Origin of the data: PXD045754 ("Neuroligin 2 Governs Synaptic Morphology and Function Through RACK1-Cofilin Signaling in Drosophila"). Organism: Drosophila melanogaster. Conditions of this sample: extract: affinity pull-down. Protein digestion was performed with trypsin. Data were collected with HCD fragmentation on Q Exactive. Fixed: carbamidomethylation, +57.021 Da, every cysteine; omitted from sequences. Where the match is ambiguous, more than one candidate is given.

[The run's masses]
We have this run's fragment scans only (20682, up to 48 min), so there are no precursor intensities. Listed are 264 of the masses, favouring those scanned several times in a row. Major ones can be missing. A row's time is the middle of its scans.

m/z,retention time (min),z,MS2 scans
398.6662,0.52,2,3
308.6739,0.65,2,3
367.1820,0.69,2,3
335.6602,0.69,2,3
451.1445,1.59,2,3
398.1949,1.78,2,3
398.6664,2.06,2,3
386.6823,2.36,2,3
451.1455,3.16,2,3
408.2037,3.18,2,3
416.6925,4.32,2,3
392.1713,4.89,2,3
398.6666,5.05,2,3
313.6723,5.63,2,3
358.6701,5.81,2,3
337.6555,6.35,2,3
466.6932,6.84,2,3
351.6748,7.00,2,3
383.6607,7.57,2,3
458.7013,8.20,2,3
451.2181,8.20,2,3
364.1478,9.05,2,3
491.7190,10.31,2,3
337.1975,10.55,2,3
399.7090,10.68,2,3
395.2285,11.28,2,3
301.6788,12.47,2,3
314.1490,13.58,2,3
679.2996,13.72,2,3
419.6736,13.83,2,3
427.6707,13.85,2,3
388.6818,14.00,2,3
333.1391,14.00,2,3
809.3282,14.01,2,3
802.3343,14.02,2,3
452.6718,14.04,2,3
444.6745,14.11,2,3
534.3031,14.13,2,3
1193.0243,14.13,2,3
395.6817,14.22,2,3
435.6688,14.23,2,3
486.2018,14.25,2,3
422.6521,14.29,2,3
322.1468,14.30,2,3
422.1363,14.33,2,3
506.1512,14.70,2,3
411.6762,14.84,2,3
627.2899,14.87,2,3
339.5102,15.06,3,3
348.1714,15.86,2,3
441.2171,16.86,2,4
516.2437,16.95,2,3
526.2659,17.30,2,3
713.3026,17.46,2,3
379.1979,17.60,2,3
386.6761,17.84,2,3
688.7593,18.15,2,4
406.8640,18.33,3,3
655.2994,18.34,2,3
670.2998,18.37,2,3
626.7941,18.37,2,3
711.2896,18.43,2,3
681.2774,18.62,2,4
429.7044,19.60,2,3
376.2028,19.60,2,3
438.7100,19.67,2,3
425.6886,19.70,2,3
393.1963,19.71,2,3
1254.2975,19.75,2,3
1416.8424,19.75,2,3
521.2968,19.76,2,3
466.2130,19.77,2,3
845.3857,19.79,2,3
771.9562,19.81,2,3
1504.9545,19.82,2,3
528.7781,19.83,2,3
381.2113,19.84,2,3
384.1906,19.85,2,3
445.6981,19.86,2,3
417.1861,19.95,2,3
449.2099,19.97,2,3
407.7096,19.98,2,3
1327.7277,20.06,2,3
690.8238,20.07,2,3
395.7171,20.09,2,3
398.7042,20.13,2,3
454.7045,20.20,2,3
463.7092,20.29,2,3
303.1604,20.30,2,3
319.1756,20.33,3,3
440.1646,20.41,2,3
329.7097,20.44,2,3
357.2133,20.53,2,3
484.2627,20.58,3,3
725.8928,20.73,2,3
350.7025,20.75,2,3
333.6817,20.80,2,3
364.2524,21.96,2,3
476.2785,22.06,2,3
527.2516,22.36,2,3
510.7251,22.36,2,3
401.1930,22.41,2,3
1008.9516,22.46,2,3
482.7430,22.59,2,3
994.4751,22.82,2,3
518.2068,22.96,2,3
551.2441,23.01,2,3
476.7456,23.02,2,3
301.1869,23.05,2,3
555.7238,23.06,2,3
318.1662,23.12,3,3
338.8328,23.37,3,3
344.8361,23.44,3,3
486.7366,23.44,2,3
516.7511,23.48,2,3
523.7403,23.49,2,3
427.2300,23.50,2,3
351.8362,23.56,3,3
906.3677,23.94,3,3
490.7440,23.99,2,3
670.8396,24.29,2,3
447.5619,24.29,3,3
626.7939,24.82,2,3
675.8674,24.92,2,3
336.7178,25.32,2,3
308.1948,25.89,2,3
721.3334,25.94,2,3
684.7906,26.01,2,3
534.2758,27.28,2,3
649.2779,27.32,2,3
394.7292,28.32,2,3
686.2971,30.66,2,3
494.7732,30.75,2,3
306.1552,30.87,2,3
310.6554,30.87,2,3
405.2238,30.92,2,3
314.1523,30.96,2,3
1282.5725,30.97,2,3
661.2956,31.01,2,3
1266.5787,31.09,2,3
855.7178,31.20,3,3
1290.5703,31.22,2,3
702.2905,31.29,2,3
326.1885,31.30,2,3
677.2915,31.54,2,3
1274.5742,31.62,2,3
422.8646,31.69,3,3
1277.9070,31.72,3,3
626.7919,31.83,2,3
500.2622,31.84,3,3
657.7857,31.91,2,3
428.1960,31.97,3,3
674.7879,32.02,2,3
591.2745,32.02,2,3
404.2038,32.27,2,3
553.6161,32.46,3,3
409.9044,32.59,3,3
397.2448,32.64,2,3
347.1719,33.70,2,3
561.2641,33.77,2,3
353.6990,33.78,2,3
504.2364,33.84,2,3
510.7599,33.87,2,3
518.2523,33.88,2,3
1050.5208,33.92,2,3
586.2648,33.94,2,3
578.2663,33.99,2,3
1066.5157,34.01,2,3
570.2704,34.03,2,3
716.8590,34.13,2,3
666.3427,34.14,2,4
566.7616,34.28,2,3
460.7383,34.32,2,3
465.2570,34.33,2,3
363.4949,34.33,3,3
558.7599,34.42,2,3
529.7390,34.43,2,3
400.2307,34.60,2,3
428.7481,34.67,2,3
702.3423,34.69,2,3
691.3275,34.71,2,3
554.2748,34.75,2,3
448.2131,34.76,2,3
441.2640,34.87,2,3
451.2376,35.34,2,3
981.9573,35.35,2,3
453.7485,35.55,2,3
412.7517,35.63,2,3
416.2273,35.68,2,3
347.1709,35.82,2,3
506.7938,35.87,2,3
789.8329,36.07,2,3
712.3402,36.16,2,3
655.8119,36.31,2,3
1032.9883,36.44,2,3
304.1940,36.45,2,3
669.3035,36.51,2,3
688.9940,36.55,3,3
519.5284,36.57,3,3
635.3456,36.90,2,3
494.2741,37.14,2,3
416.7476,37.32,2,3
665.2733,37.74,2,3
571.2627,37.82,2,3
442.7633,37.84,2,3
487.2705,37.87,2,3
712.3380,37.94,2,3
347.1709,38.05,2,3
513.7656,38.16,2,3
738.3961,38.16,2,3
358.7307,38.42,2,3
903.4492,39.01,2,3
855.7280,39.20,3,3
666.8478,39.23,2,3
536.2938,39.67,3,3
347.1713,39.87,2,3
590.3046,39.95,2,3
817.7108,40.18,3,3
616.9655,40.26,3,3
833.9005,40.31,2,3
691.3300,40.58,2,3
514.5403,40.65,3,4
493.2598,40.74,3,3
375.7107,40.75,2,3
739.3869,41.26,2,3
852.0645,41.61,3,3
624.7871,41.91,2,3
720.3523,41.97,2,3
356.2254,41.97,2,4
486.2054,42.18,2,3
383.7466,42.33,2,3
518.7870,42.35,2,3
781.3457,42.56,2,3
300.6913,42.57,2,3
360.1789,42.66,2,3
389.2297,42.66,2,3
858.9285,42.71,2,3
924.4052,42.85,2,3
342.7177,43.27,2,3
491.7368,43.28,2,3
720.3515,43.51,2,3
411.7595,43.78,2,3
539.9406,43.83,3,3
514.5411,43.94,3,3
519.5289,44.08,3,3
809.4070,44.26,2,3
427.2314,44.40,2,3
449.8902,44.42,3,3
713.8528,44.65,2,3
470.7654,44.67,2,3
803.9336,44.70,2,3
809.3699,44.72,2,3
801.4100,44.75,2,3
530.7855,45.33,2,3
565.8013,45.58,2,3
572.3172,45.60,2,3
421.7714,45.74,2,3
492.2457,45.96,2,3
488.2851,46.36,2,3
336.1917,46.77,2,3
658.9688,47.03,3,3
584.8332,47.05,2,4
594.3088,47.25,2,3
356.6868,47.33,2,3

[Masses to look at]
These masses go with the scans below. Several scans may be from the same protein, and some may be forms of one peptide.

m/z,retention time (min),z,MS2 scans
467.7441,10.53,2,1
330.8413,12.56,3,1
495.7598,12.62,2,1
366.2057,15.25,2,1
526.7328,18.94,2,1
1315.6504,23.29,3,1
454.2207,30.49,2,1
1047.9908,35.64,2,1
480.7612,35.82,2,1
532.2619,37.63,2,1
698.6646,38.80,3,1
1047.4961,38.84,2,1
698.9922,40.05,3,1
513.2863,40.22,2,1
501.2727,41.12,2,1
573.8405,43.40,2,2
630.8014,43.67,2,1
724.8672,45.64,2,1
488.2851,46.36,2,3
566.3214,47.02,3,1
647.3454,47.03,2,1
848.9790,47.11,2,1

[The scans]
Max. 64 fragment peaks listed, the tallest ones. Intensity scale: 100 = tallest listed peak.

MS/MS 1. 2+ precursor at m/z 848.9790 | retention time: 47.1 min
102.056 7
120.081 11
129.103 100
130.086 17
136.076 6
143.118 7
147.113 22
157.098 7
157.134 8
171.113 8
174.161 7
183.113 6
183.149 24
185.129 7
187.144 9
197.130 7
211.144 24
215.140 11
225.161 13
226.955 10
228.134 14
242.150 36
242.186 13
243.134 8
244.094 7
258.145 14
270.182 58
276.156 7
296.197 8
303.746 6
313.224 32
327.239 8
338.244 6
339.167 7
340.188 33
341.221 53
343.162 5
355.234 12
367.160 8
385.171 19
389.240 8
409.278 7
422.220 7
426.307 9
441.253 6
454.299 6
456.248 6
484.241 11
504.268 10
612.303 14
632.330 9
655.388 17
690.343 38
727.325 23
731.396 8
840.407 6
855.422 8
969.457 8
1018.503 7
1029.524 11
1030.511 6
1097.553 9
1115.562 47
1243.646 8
Peak labels:
m/z 147.113: y1+
m/z 276.156: y2+
m/z 389.240: y3+
m/z 504.268: y4+
m/z 632.330: y5+
m/z 731.396: y6+
m/z 1018.503: y9+
m/z 1115.562: y10+
m/z 1243.646: y11+
m/z 157.098: b2+
m/z 270.182: b3+
m/z 341.221: b4+
m/z 454.299: b5+
m/z 130.086: y1-NH3+
m/z 258.145: y2-H2O+
m/z 1097.553: y10-H2O+
m/z 129.103: a2+
m/z 242.186: a3+
m/z 313.224: a4+
m/z 426.307: a5+
m/z 143.118: internal-GL-CO
m/z 157.134: internal-LA-CO
m/z 171.113: internal-GL
m/z 185.129: internal-LA
m/z 215.140: internal-LE-CO
m/z 228.134: internal-VQ
m/z 242.150: internal-GLA
m/z 243.134: internal-LE
m/z 244.094: internal-QD
m/z 343.162: internal-VQD
m/z 355.234: internal-GLAI
m/z 385.171: internal-PGTE
m/z 456.248: internal-VQDL
m/z 484.241: internal-PGTEV
m/z 612.303: internal-PGTEVQ
m/z 102.056: immonium E
Candidate peptides:
  VGLAIKPGTEVQDLEK (confidence 99%)
Source protein: Ribulose-phosphate 3-epimerase (Rpe, Q95RV5)

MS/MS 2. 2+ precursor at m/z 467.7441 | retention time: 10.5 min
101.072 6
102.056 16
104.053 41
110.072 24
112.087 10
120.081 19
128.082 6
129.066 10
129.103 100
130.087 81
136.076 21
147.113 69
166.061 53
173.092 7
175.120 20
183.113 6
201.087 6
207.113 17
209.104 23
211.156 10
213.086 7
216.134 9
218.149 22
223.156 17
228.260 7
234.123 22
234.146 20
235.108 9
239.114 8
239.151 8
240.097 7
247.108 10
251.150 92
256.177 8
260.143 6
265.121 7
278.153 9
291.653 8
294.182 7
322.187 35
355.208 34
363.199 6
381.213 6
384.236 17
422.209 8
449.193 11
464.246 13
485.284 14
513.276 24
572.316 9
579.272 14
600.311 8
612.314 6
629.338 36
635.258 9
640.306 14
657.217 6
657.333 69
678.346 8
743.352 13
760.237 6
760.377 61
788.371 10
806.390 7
Peak labels:
m/z 147.113: y1+
m/z 278.153: y2+
m/z 422.209: y4+
m/z 256.177: b2+
m/z 384.236: b3+
m/z 513.276: b4+
m/z 600.311: b5+
m/z 657.333: b6+
m/z 788.371: b7+
m/z 129.103: y1-H2O+
m/z 130.087: y1-NH3+
m/z 260.143: y2-H2O+
m/z 239.151: b2-NH3+
m/z 291.653: b5-H2O++
m/z 640.306: b6-NH3+
m/z 485.284: a4+
m/z 572.316: a5+
m/z 629.338: a6+
m/z 760.377: a7+
m/z 101.072: immonium Q
m/z 102.056: immonium E
m/z 104.053: immonium M
m/z 112.087: immonium R-NH3
Candidate peptides:
  RVQESGMK (confidence 99%)
Source protein: Ribulose-phosphate 3-epimerase (Rpe, Q95RV5)

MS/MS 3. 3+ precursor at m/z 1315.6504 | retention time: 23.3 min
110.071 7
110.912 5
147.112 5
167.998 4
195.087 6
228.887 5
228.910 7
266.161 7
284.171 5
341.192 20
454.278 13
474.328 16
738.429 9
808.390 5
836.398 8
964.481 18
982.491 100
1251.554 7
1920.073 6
Peak labels: none
Candidate peptides: none found

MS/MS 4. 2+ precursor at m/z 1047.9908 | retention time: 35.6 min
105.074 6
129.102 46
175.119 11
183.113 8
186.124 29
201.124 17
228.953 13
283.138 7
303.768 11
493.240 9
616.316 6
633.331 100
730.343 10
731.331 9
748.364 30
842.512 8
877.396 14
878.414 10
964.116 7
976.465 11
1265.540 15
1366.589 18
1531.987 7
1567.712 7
Peak labels:
m/z 175.119: y1+
m/z 633.331: y7+
m/z 748.364: y8+
m/z 877.396: y9+
m/z 976.465: y10+
m/z 1265.540: y12+
m/z 1366.589: y13+
m/z 730.343: y8-H2O+
m/z 731.331: y8-NH3+
m/z 201.124: a2+
m/z 186.124: internal-GK
Candidate peptides:
  EVGKDSLTCEVEN(deam)GGSLGSR (confidence 90%)
Source protein: Pyruvate kinase (Pyk, O62619)

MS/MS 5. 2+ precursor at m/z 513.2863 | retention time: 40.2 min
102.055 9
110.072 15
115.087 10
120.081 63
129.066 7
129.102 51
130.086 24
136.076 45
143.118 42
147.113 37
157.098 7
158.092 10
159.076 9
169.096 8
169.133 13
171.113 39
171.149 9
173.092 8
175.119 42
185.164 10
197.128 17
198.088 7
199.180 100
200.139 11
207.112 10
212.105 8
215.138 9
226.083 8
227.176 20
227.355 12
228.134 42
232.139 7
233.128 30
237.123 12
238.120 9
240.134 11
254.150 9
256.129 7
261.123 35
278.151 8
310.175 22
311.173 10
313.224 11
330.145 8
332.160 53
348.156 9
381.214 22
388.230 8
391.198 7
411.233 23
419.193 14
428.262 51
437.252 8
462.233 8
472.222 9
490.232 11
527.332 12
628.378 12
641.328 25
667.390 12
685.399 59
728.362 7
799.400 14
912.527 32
Peak labels:
m/z 147.113: y1+
m/z 310.175: y2+
m/z 381.214: y3+
m/z 641.328: y5+
m/z 728.362: y6+
m/z 799.400: y7+
m/z 227.176: b2+
m/z 129.102: y1-H2O+
m/z 130.086: y1-NH3+
m/z 391.198: y7-H2O++
m/z 199.180: a2+
m/z 238.120: internal-ASP-H2O
m/z 256.129: internal-ASP
m/z 330.145: internal-SPY-H2O
m/z 332.160: internal-PYA
m/z 348.156: internal-SPY
m/z 419.193: internal-ASPY
m/z 136.076: immonium Y
Candidate peptides:
  LIASPYAYK (confidence 99%)
Source protein: Small ribosomal subunit protein uS9m (mRpS9, Q8SXF0)

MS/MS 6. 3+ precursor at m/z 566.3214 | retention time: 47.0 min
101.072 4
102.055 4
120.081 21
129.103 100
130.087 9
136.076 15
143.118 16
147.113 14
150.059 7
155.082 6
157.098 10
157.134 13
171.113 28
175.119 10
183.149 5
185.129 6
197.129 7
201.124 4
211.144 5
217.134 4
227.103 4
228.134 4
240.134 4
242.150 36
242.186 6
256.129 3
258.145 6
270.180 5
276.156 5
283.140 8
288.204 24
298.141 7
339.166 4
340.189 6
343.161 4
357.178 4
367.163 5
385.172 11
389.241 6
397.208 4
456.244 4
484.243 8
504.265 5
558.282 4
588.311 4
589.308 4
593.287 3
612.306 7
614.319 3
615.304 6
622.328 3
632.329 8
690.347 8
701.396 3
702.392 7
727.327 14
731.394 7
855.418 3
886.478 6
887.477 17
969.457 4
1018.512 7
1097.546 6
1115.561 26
The same neutral mass as scan 1, at another charge and at about the same time. Recurring here: scan 1's y1+, y2+, y3+, y4+, y5+, y6+, y9+ and y10+.
Peak labels:
m/z 147.113: y1+
m/z 276.156: y2+
m/z 389.241: y3+
m/z 504.265: y4+
m/z 632.329: y5+
m/z 731.394: y6+
m/z 1018.512: y9+
m/z 1115.561: y10+
m/z 558.282: y10++
m/z 622.328: y11++
m/z 157.098: b2+
m/z 270.180: b3+
m/z 130.087: y1-NH3+
m/z 258.145: y2-H2O+
m/z 614.319: y5-H2O+
m/z 615.304: y5-NH3+
m/z 1097.546: y10-H2O+
m/z 702.392: b14-H2O++
m/z 129.103: a2+
m/z 242.186: a3+
m/z 242.150: internal-GLA
m/z 256.129: internal-PGT
m/z 339.166: internal-EVQ-H2O
m/z 343.161: internal-VQD
m/z 357.178: internal-EVQ
m/z 385.172: internal-PGTE
m/z 456.244: internal-VQDL
m/z 484.243: internal-PGTEV
m/z 101.072: immonium Q
m/z 102.055: immonium E
Candidate peptides:
  VGLAIKPGTEVQDLEK (confidence 99%)
Source protein: Ribulose-phosphate 3-epimerase (Rpe, Q95RV5)

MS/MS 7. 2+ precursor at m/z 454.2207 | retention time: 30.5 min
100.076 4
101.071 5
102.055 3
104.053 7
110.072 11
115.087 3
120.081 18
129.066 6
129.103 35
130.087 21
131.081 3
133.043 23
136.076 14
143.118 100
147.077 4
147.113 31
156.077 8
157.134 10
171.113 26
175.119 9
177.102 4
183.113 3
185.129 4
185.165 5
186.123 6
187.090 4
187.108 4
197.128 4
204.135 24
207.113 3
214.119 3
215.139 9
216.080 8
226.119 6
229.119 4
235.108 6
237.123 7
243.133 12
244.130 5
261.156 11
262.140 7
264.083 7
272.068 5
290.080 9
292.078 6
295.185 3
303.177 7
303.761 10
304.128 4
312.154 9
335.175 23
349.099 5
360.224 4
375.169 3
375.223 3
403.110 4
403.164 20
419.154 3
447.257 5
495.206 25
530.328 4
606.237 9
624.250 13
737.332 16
Peak labels:
m/z 147.113: y1+
m/z 204.135: y2+
m/z 335.175: y3+
m/z 495.206: y4+
m/z 624.250: y5+
m/z 737.332: y6+
m/z 171.113: b2+
m/z 129.103: y1-H2O+
m/z 130.087: y1-NH3+
m/z 186.123: y2-H2O+
m/z 187.108: y2-NH3+
m/z 606.237: y5-H2O+
m/z 143.118: a2+
m/z 215.139: internal-LE-CO
m/z 243.133: internal-LE
m/z 264.083: internal-CM-CO
m/z 272.068: internal-EC-H2O
m/z 290.080: internal-EC
m/z 292.078: internal-CM
m/z 349.099: internal-CMG
m/z 403.164: internal-LEC
m/z 102.055: immonium E
m/z 104.053: immonium M
m/z 133.043: immonium C(cam)
Candidate peptides:
  AVLECMGK (confidence 99%)
Source protein: 3-hydroxyisobutyrate dehydrogenase, mitochondrial (Hibadh, Q9V8M5)

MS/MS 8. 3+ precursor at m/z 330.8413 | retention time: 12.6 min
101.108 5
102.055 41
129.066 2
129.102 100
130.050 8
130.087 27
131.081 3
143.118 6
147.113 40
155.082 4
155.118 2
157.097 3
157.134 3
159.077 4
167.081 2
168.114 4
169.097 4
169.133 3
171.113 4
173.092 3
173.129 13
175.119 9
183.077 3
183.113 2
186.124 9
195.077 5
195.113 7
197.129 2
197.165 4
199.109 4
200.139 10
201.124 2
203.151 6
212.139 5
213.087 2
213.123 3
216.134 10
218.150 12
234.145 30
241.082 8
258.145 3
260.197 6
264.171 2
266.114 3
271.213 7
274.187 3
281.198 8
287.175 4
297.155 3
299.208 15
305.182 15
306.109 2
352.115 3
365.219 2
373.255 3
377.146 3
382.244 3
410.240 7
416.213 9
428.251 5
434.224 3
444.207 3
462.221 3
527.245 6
Peak labels:
m/z 147.113: y1+
m/z 234.145: y2+
m/z 305.182: y3+
m/z 434.224: y4+
m/z 186.124: b2+
m/z 299.208: b3+
m/z 428.251: b4+
m/z 129.102: y1-H2O+
m/z 130.087: y1-NH3+
m/z 216.134: y2-H2O+
m/z 287.175: y3-H2O+
m/z 416.213: y4-H2O+
m/z 168.114: b2-H2O+
m/z 169.097: b2-NH3+
m/z 281.198: b3-H2O+
m/z 410.240: b4-H2O+
m/z 101.108: a1+
m/z 271.213: a3+
m/z 102.055: immonium E
Candidate peptides:
  KGIEEEASK (confidence 99%)
Source protein: Large ribosomal subunit protein eL24 (RpL24, Q9VJY6)

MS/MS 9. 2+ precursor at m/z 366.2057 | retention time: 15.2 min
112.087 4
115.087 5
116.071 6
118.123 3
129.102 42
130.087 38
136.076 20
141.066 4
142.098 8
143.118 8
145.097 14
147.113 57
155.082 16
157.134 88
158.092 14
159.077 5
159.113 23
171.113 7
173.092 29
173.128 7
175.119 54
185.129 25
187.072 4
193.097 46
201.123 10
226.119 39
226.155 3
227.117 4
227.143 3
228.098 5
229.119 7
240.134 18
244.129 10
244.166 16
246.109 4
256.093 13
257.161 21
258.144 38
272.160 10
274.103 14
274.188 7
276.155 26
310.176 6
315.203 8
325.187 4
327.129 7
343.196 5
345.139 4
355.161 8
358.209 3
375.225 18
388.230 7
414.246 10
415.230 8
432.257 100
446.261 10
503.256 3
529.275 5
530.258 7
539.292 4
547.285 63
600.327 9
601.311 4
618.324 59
Peak labels:
m/z 175.119: y1+
m/z 274.188: y2+
m/z 432.257: y4+
m/z 547.285: y5+
m/z 618.324: y6+
m/z 185.129: b2+
m/z 158.092: y1-NH3+
m/z 257.161: y2-NH3+
m/z 358.209: y3-NH3+
m/z 414.246: y4-H2O+
m/z 415.230: y4-NH3+
m/z 529.275: y5-H2O+
m/z 530.258: y5-NH3+
m/z 157.134: a2+
m/z 272.160: a3+
m/z 141.066: internal-GT-H2O
m/z 159.077: internal-GT
m/z 173.128: internal-TV-CO
m/z 187.072: internal-AD
m/z 201.123: internal-TV
m/z 240.134: internal-GTV-H2O
m/z 256.093: internal-DGT-H2O
m/z 258.144: internal-GTV
m/z 274.103: internal-DGT
m/z 345.139: internal-ADGT
m/z 112.087: immonium R-NH3
Candidate peptides:
  LADGTVR (confidence 99%)
Source protein: V-type proton ATPase subunit B (Vha55, P31409)

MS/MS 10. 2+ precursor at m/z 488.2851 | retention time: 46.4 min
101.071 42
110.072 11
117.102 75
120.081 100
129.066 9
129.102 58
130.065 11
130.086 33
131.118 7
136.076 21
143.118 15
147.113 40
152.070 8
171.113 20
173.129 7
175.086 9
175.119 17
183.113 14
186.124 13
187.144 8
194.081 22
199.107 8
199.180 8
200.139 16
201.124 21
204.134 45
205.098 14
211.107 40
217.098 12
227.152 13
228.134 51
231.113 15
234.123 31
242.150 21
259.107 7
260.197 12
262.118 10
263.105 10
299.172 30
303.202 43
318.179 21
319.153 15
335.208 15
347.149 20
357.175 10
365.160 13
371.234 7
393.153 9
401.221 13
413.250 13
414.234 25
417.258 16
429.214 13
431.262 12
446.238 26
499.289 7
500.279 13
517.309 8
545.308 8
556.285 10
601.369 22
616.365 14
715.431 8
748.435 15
Peak labels:
m/z 147.113: y1+
m/z 204.134: y2+
m/z 303.202: y3+
m/z 431.262: y4+
m/z 601.369: y6+
m/z 748.435: y7+
m/z 228.134: b2+
m/z 545.308: b5+
m/z 129.102: y1-H2O+
m/z 130.086: y1-NH3+
m/z 186.124: y2-H2O+
m/z 413.250: y4-H2O+
m/z 414.234: y4-NH3+
m/z 211.107: b2-NH3+
m/z 200.139: a2+
m/z 299.172: internal-GLQ
m/z 318.179: internal-FGL
m/z 446.238: internal-QFGL
m/z 101.071: immonium Q
m/z 120.081: immonium F
Candidate peptides:
  VQFGLQVGK (confidence 99%)
Source protein: Pyruvate kinase (Pyk, O62619)

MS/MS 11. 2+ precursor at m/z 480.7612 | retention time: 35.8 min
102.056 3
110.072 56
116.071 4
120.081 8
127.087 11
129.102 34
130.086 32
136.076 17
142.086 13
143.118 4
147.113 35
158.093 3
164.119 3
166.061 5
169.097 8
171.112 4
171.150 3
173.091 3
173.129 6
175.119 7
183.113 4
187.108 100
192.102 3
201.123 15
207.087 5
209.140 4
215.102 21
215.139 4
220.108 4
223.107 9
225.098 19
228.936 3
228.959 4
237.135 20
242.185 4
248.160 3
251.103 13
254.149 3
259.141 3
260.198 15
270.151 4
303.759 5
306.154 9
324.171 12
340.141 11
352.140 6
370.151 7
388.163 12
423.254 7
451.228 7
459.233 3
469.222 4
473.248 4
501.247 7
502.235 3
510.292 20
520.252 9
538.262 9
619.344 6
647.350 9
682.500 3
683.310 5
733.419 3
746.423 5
Peak labels:
m/z 147.113: y1+
m/z 260.198: y2+
m/z 510.292: y4+
m/z 647.350: y5+
m/z 746.423: y6+
m/z 215.102: b2+
m/z 451.228: b4+
m/z 538.262: b5+
m/z 129.102: y1-H2O+
m/z 130.086: y1-NH3+
m/z 242.185: y2-H2O+
m/z 520.252: b5-H2O+
m/z 683.310: b6-H2O+
m/z 187.108: a2+
m/z 207.087: internal-HS-H2O
m/z 209.140: internal-VH-CO
m/z 223.107: internal-SY-CO
m/z 225.098: internal-HS
m/z 237.135: internal-VH
m/z 251.103: internal-SY
m/z 370.151: internal-HSY-H2O
m/z 388.163: internal-HSY
m/z 501.247: internal-HSYL
m/z 110.072: immonium H
m/z 136.076: immonium Y
Candidate peptides:
  DVVHSYLK (confidence 99%)
Source protein: Ribulose-phosphate 3-epimerase (Rpe, Q95RV5)

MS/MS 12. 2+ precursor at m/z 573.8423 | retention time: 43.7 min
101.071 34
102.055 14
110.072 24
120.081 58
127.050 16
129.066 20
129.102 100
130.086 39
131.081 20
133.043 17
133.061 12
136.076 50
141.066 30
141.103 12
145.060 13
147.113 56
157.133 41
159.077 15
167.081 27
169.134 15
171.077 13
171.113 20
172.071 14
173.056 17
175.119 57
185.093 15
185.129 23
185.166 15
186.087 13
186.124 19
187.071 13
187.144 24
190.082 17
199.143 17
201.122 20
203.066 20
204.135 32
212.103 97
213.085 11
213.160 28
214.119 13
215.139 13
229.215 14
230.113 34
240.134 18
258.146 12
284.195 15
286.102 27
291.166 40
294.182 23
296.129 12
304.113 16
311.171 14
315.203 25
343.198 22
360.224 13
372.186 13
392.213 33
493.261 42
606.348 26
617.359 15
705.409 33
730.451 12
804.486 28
Peak labels:
m/z 147.113: y1+
m/z 204.135: y2+
m/z 291.166: y3+
m/z 392.213: y4+
m/z 493.261: y5+
m/z 606.348: y6+
m/z 705.409: y7+
m/z 804.486: y8+
m/z 159.077: b2+
m/z 230.113: b3+
m/z 343.198: b4+
m/z 129.102: y1-H2O+
m/z 130.086: y1-NH3+
m/z 186.124: y2-H2O+
m/z 141.066: b2-H2O+
m/z 212.103: b3-H2O+
m/z 131.081: a2+
m/z 315.203: a4+
m/z 284.195: internal-AIV
Candidate peptides:
  ASAIVVITTSGK (confidence 99%)
Source protein: Pyruvate kinase (Pyk, O62619)

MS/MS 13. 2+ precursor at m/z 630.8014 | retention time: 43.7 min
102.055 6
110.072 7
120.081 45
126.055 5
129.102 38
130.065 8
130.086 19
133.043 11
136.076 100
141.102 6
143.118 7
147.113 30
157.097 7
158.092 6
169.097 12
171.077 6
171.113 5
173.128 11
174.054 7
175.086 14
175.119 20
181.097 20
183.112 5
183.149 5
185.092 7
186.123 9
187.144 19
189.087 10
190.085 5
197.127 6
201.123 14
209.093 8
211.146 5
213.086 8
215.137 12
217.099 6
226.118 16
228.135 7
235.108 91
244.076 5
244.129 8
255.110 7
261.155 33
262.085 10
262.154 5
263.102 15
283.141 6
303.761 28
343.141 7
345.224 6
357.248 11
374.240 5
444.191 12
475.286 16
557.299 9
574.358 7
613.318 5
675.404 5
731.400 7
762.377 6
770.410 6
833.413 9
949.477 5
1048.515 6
Peak labels:
m/z 147.113: y1+
m/z 261.155: y2+
m/z 374.240: y3+
m/z 475.286: y4+
m/z 574.358: y5+
m/z 675.404: y6+
m/z 263.102: b2+
m/z 129.102: y1-H2O+
m/z 130.086: y1-NH3+
m/z 244.129: y2-NH3+
m/z 235.108: a2+
m/z 173.128: internal-TV-CO
m/z 183.112: internal-TV-H2O
m/z 187.144: internal-TI-CO
m/z 197.127: internal-TI-H2O
m/z 201.123: internal-TV
m/z 215.137: internal-TI
m/z 228.135: internal-IN
m/z 244.076: internal-CT-H2O
m/z 262.085: internal-CT
m/z 120.081: immonium F
m/z 133.043: immonium C(cam)
m/z 136.076: immonium Y
Candidate peptides:
  DFYCTVTINK (confidence 99%)
Source protein: Large ribosomal subunit protein bL9m (mRpL9, Q9VF89)

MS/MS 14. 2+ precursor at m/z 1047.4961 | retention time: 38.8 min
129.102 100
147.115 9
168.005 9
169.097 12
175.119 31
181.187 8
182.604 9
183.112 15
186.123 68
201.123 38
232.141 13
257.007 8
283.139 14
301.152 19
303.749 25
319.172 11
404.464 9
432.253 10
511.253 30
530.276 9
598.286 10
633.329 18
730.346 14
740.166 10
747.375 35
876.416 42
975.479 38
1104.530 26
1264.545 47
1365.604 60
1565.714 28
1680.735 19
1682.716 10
Compared with scan 4, this peptide measures about 0.99 Da lighter. Shared peaks include scan 4's y1+ and y7+. Moved by the same mass: that scan's y8+ to 747.375, y9+ to 876.416, y10+ to 975.479, y12+ to 1264.545, y13+ to 1365.604.
Peak labels:
m/z 175.119: y1+
m/z 319.172: y3+
m/z 432.253: y4+
m/z 633.329: y7+
m/z 747.375: y8+
m/z 876.416: y9+
m/z 975.479: y10+
m/z 1104.530: y11+
m/z 1264.545: y12+
m/z 1365.604: y13+
m/z 1565.714: y15+
m/z 1680.735: y16+
m/z 730.346: y8-NH3+
m/z 511.253: b5-H2O+
m/z 598.286: b6-H2O+
m/z 201.123: a2+
m/z 186.123: internal-GK
m/z 301.152: internal-GKD
Candidate peptides:
  EVGKDSLTCEVENGGSLGSR (confidence 99%)
Source protein: Pyruvate kinase (Pyk, O62619)

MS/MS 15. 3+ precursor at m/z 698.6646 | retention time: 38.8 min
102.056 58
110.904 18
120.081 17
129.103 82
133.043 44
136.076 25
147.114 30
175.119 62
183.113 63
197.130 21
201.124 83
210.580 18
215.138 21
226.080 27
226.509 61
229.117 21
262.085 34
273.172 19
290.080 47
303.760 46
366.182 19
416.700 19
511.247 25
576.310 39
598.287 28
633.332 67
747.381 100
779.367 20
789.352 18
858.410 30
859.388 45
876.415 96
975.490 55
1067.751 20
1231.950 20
Same neutral mass as scan 14, in a different charge state and at about the same time. The peaks in common include scan 14's y1+, y7+, y8+, y9+ and y10+.
Peak labels:
m/z 175.119: y1+
m/z 576.310: y6+
m/z 633.332: y7+
m/z 747.381: y8+
m/z 876.415: y9+
m/z 975.490: y10+
m/z 229.117: b2+
m/z 858.410: y9-H2O+
m/z 859.388: y9-NH3+
m/z 511.247: b5-H2O+
m/z 598.287: b6-H2O+
m/z 102.056: a1+
m/z 201.124: a2+
m/z 197.130: internal-LT-H2O
m/z 215.138: internal-LT
m/z 262.085: internal-TC
m/z 290.080: internal-CE
m/z 133.043: immonium C(cam)
Candidate peptides:
  EVGKDSLTCEVENGGSLGSR (confidence 90%)
Source protein: Pyruvate kinase (Pyk, O62619)

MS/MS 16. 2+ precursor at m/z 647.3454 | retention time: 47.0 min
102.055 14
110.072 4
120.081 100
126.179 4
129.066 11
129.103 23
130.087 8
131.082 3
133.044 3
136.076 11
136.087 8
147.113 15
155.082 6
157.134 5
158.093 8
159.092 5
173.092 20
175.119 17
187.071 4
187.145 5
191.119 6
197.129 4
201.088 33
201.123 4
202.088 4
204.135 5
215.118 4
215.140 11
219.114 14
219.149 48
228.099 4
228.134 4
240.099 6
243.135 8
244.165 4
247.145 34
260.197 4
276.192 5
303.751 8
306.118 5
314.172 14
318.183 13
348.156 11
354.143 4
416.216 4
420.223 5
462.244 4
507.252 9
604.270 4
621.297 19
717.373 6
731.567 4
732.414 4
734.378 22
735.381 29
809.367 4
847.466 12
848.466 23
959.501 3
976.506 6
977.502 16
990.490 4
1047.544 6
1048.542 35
Peak labels:
m/z 175.119: y1+
m/z 420.223: y4+
m/z 507.252: y5+
m/z 621.297: y6+
m/z 734.378: y7+
m/z 847.466: y8+
m/z 976.506: y9+
m/z 1047.544: y10+
m/z 247.145: b2+
m/z 318.183: b3+
m/z 158.093: y1-NH3+
m/z 604.270: y6-NH3+
m/z 219.149: a2+
m/z 173.092: internal-AE-CO
m/z 191.119: internal-FA-CO
m/z 201.088: internal-AE
m/z 215.140: internal-EI-CO
m/z 219.114: internal-FA
m/z 228.134: internal-IN
m/z 243.135: internal-EI
m/z 314.172: internal-AEI
m/z 348.156: internal-FAE
m/z 102.055: immonium E
m/z 120.081: immonium F
Candidate peptides:
  VFAEIINSSTGR (confidence 99%)
Source protein: 3-hydroxyisobutyrate dehydrogenase, mitochondrial (Hibadh, Q9V8M5)

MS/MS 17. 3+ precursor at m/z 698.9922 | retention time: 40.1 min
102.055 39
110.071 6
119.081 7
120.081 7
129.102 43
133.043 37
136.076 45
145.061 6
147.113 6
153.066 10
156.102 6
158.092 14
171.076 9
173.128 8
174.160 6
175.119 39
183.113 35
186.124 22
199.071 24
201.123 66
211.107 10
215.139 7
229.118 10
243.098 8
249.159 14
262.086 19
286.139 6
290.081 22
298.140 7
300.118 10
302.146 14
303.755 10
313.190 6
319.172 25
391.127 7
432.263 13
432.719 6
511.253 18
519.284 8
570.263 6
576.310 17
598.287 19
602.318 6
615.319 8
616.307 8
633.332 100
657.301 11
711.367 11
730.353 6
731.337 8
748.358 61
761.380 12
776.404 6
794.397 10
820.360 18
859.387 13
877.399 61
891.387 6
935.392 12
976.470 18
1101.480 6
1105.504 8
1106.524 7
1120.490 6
Same neutral mass as scan 4, at another charge, but 4 min later. Shared peaks include scan 4's y1+, y7+, y8+, y9+ and y10+.
Peak labels:
m/z 175.119: y1+
m/z 319.172: y3+
m/z 519.284: y5+
m/z 576.310: y6+
m/z 633.332: y7+
m/z 748.358: y8+
m/z 877.399: y9+
m/z 976.470: y10+
m/z 1105.504: y11+
m/z 229.118: b2+
m/z 286.139: b3+
m/z 158.092: y1-NH3+
m/z 302.146: y3-NH3+
m/z 615.319: y7-H2O+
m/z 616.307: y7-NH3+
m/z 730.353: y8-H2O+
m/z 731.337: y8-NH3+
m/z 859.387: y9-H2O+
m/z 211.107: b2-H2O+
m/z 511.253: b5-H2O+
m/z 598.287: b6-H2O+
m/z 711.367: b7-H2O+
m/z 1101.480: b10-H2O+
m/z 102.055: a1+
m/z 201.123: a2+
m/z 145.061: internal-GS
m/z 186.124: internal-GK
m/z 215.139: internal-LT
m/z 262.086: internal-TC
m/z 290.081: internal-CE
m/z 391.127: internal-TCE
m/z 133.043: immonium C(cam)
Candidate peptides:
  EVGKDSLTCEVEN(deam)GGSLGSR (confidence 99%)
Source protein: Pyruvate kinase (Pyk, O62619)

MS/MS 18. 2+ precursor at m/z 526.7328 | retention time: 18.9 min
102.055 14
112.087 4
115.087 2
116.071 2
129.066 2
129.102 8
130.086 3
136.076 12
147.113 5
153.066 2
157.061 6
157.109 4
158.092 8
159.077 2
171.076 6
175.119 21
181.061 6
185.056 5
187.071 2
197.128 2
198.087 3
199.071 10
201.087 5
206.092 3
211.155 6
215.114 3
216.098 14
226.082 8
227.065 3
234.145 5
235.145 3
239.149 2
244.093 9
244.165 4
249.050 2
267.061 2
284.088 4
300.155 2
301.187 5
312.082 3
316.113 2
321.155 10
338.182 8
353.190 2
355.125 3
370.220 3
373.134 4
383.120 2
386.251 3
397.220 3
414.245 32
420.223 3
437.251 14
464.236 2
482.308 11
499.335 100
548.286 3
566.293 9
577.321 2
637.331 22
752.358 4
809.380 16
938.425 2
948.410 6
Peak labels:
m/z 175.119: y1+
m/z 338.182: y2+
m/z 437.251: y3+
m/z 566.293: y4+
m/z 637.331: y5+
m/z 752.358: y6+
m/z 809.380: y7+
m/z 938.425: y8+
m/z 244.093: b2+
m/z 157.109: y1-H2O+
m/z 158.092: y1-NH3+
m/z 321.155: y2-NH3+
m/z 420.223: y3-NH3+
m/z 548.286: y4-H2O+
m/z 226.082: b2-H2O+
m/z 227.065: b2-NH3+
m/z 284.088: b3-NH3+
m/z 216.098: a2+
m/z 300.155: internal-AEV
m/z 316.113: internal-DAE
m/z 373.134: internal-EGDA
m/z 102.055: immonium E
m/z 112.087: immonium R-NH3
m/z 136.076: immonium Y
Candidate peptides:
  NEGDAEVYR (confidence 90%)
Source protein: IP19614p (CG13804-RA, B3DNC1)

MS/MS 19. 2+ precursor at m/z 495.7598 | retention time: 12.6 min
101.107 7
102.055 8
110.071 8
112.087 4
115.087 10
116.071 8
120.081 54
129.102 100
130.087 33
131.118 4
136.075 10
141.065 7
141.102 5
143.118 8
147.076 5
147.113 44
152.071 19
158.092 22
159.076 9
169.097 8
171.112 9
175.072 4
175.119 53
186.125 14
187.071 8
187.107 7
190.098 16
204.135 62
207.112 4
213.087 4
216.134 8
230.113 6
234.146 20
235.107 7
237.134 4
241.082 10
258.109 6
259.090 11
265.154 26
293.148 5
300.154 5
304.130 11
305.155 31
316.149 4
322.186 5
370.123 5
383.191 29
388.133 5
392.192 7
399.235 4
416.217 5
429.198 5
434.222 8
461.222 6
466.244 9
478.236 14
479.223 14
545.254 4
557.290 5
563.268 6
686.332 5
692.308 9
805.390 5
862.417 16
The same neutral mass as scan 8, in a different charge state and at about the same time. Shared peaks include scan 8's b2+, y1+, y2+ and y4+.
Peak labels:
m/z 147.113: y1+
m/z 234.146: y2+
m/z 434.222: y4+
m/z 563.268: y5+
m/z 692.308: y6+
m/z 805.390: y7+
m/z 862.417: y8+
m/z 186.125: b2+
m/z 557.290: b5+
m/z 686.332: b6+
m/z 129.102: y1-H2O+
m/z 130.087: y1-NH3+
m/z 216.134: y2-H2O+
m/z 416.217: y4-H2O+
m/z 545.254: y5-H2O+
m/z 169.097: b2-NH3+
m/z 101.107: a1+
m/z 300.154: internal-GIE
m/z 370.123: internal-EEE-H2O
m/z 388.133: internal-EEE
m/z 429.198: internal-GIEE
m/z 102.055: immonium E
Candidate peptides:
  KGIEEEASK (confidence 99%)
Source protein: Large ribosomal subunit protein eL24 (RpL24, Q9VJY6)

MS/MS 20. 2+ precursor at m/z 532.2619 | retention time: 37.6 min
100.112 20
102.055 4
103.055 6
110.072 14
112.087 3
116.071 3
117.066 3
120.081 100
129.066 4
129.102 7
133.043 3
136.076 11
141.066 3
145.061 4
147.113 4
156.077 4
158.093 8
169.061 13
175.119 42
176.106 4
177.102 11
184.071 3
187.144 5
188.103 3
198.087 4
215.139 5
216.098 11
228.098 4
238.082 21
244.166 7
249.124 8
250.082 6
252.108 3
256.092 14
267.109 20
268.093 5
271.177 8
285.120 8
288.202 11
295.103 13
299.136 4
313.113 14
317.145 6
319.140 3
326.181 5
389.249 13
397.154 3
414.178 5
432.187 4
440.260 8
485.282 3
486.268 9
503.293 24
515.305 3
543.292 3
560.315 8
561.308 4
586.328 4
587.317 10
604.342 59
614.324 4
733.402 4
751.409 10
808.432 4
Peak labels:
m/z 175.119: y1+
m/z 288.202: y2+
m/z 389.249: y3+
m/z 503.293: y4+
m/z 604.342: y5+
m/z 751.409: y6+
m/z 808.432: y7+
m/z 169.061: b2+
m/z 256.092: b3+
m/z 313.113: b4+
m/z 158.093: y1-NH3+
m/z 271.177: y2-NH3+
m/z 485.282: y4-H2O+
m/z 486.268: y4-NH3+
m/z 586.328: y5-H2O+
m/z 587.317: y5-NH3+
m/z 733.402: y6-H2O+
m/z 238.082: b3-H2O+
m/z 295.103: b4-H2O+
m/z 141.066: a2+
m/z 228.098: a3+
m/z 285.120: a4+
m/z 117.066: internal-GS-CO
m/z 145.061: internal-GS
m/z 187.144: internal-TI-CO
m/z 188.103: internal-TN-CO
m/z 198.087: internal-TN-H2O
m/z 215.139: internal-TI
m/z 216.098: internal-TN
m/z 249.124: internal-FT
m/z 299.136: internal-TNT-H2O
m/z 317.145: internal-TNT
m/z 112.087: immonium R-NH3
m/z 120.081: immonium F
Candidate peptides:
  (pyro)-QGSGFTNTIR (confidence 99%)
Source protein: Pyruvate kinase (Pyk, O62619)

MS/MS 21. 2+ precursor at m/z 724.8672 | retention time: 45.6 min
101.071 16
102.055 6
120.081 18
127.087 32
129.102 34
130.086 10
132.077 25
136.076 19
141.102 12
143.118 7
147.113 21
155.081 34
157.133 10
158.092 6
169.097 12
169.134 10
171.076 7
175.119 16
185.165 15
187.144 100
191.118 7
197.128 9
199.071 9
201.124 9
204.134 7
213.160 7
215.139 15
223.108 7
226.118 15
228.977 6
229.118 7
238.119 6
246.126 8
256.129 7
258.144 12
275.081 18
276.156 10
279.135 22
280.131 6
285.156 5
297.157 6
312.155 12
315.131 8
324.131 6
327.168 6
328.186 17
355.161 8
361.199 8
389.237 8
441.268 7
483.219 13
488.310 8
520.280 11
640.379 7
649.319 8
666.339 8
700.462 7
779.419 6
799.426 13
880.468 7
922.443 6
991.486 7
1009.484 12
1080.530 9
Peak labels:
m/z 147.113: y1+
m/z 276.156: y2+
m/z 389.237: y3+
m/z 520.280: y4+
m/z 649.319: y5+
m/z 922.443: y8+
m/z 1009.484: y9+
m/z 1080.530: y10+
m/z 215.139: b2+
m/z 129.102: y1-H2O+
m/z 130.086: y1-NH3+
m/z 258.144: y2-H2O+
m/z 991.486: y9-H2O+
m/z 197.128: b2-H2O+
m/z 187.144: a2+
m/z 226.118: internal-GPA
m/z 238.119: internal-PAS-H2O
m/z 256.129: internal-PAS
m/z 102.055: immonium E
Candidate peptides:
  TIGPASSSVEMLEK (confidence 99%)
Source protein: Pyruvate kinase (Pyk, O62619)

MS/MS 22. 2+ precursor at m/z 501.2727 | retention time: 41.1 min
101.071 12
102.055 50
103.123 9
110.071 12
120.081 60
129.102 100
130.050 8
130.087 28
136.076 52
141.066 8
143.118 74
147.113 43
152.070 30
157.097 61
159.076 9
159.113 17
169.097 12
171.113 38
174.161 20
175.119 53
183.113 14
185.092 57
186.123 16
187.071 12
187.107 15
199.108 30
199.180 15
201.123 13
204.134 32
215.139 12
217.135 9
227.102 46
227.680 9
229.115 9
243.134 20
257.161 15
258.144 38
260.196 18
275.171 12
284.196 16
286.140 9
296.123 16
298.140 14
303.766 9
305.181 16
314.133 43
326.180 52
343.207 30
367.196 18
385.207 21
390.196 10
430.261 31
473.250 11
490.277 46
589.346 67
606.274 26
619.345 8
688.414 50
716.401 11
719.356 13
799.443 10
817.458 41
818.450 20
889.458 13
Peak labels:
m/z 175.119: y1+
m/z 343.207: y3+
m/z 490.277: y4+
m/z 589.346: y5+
m/z 688.414: y6+
m/z 817.458: y7+
m/z 185.092: b2+
m/z 314.133: b3+
m/z 326.180: y3-NH3+
m/z 473.250: y4-NH3+
m/z 799.443: y7-H2O+
m/z 296.123: b3-H2O+
m/z 157.097: a2+
m/z 286.140: a3+
m/z 102.055: immonium E
m/z 120.081: immonium F
Candidate peptides:
  SPEVVFPAR (confidence 99%)
Source protein: Small ribosomal subunit protein uS9m (mRpS9, Q8SXF0)

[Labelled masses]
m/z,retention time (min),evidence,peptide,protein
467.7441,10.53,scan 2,RVQESGMK,Rpe
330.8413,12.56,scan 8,KGIEEEASK,RpL24
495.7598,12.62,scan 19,KGIEEEASK,RpL24
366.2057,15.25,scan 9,LADGTVR,Vha55
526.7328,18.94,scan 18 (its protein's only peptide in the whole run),NEGDAEVYR,IP19614p (B3DNC1) (rests on one peptide)
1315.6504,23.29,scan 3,unassigned,-
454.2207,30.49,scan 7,AVLECMGK,Hibadh
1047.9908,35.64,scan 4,EVGKDSLTCEVEN(deam)GGSLGSR,Pyk
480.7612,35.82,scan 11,DVVHSYLK,Rpe
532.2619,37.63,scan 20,(pyro)-QGSGFTNTIR,Pyk
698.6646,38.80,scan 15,EVGKDSLTCEVENGGSLGSR,Pyk
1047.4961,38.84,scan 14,EVGKDSLTCEVENGGSLGSR,Pyk
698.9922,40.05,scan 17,EVGKDSLTCEVEN(deam)GGSLGSR,Pyk
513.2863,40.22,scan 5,LIASPYAYK,mRpS9
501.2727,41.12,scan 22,SPEVVFPAR,mRpS9
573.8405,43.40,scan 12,ASAIVVITTSGK,Pyk
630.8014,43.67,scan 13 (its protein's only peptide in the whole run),DFYCTVTINK,mRpL9 (rests on one peptide)
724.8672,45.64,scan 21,TIGPASSSVEMLEK,Pyk
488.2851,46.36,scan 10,VQFGLQVGK,Pyk
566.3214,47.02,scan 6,VGLAIKPGTEVQDLEK,Rpe
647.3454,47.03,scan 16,VFAEIINSSTGR,Hibadh
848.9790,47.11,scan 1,VGLAIKPGTEVQDLEK,Rpe

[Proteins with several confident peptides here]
- Scans 1, 2, 6 and 11: 3 peptides of Ribulose-phosphate 3-epimerase (Rpe, Q95RV5). These scans cover residues 106-129 and 214-221 of its 221 residues.
- Scans 4, 10, 12, 14, 15, 17, 20 and 21: 5 peptides of Pyruvate kinase (Pyk, O62619). These scans cover residues 53-66, 190-209, 427-438, 492-500 and 519-528 of its 533 residues.
- Scans 5 and 22: 2 peptides of Small ribosomal subunit protein uS9m (mRpS9, Q8SXF0). These scans cover residues 126-134 and 227-235 of its 395 residues.
- Scans 7 and 16: 2 peptides of 3-hydroxyisobutyrate dehydrogenase, mitochondrial (Hibadh, Q9V8M5). These scans cover residues 174-181 and 226-237 of its 324 residues.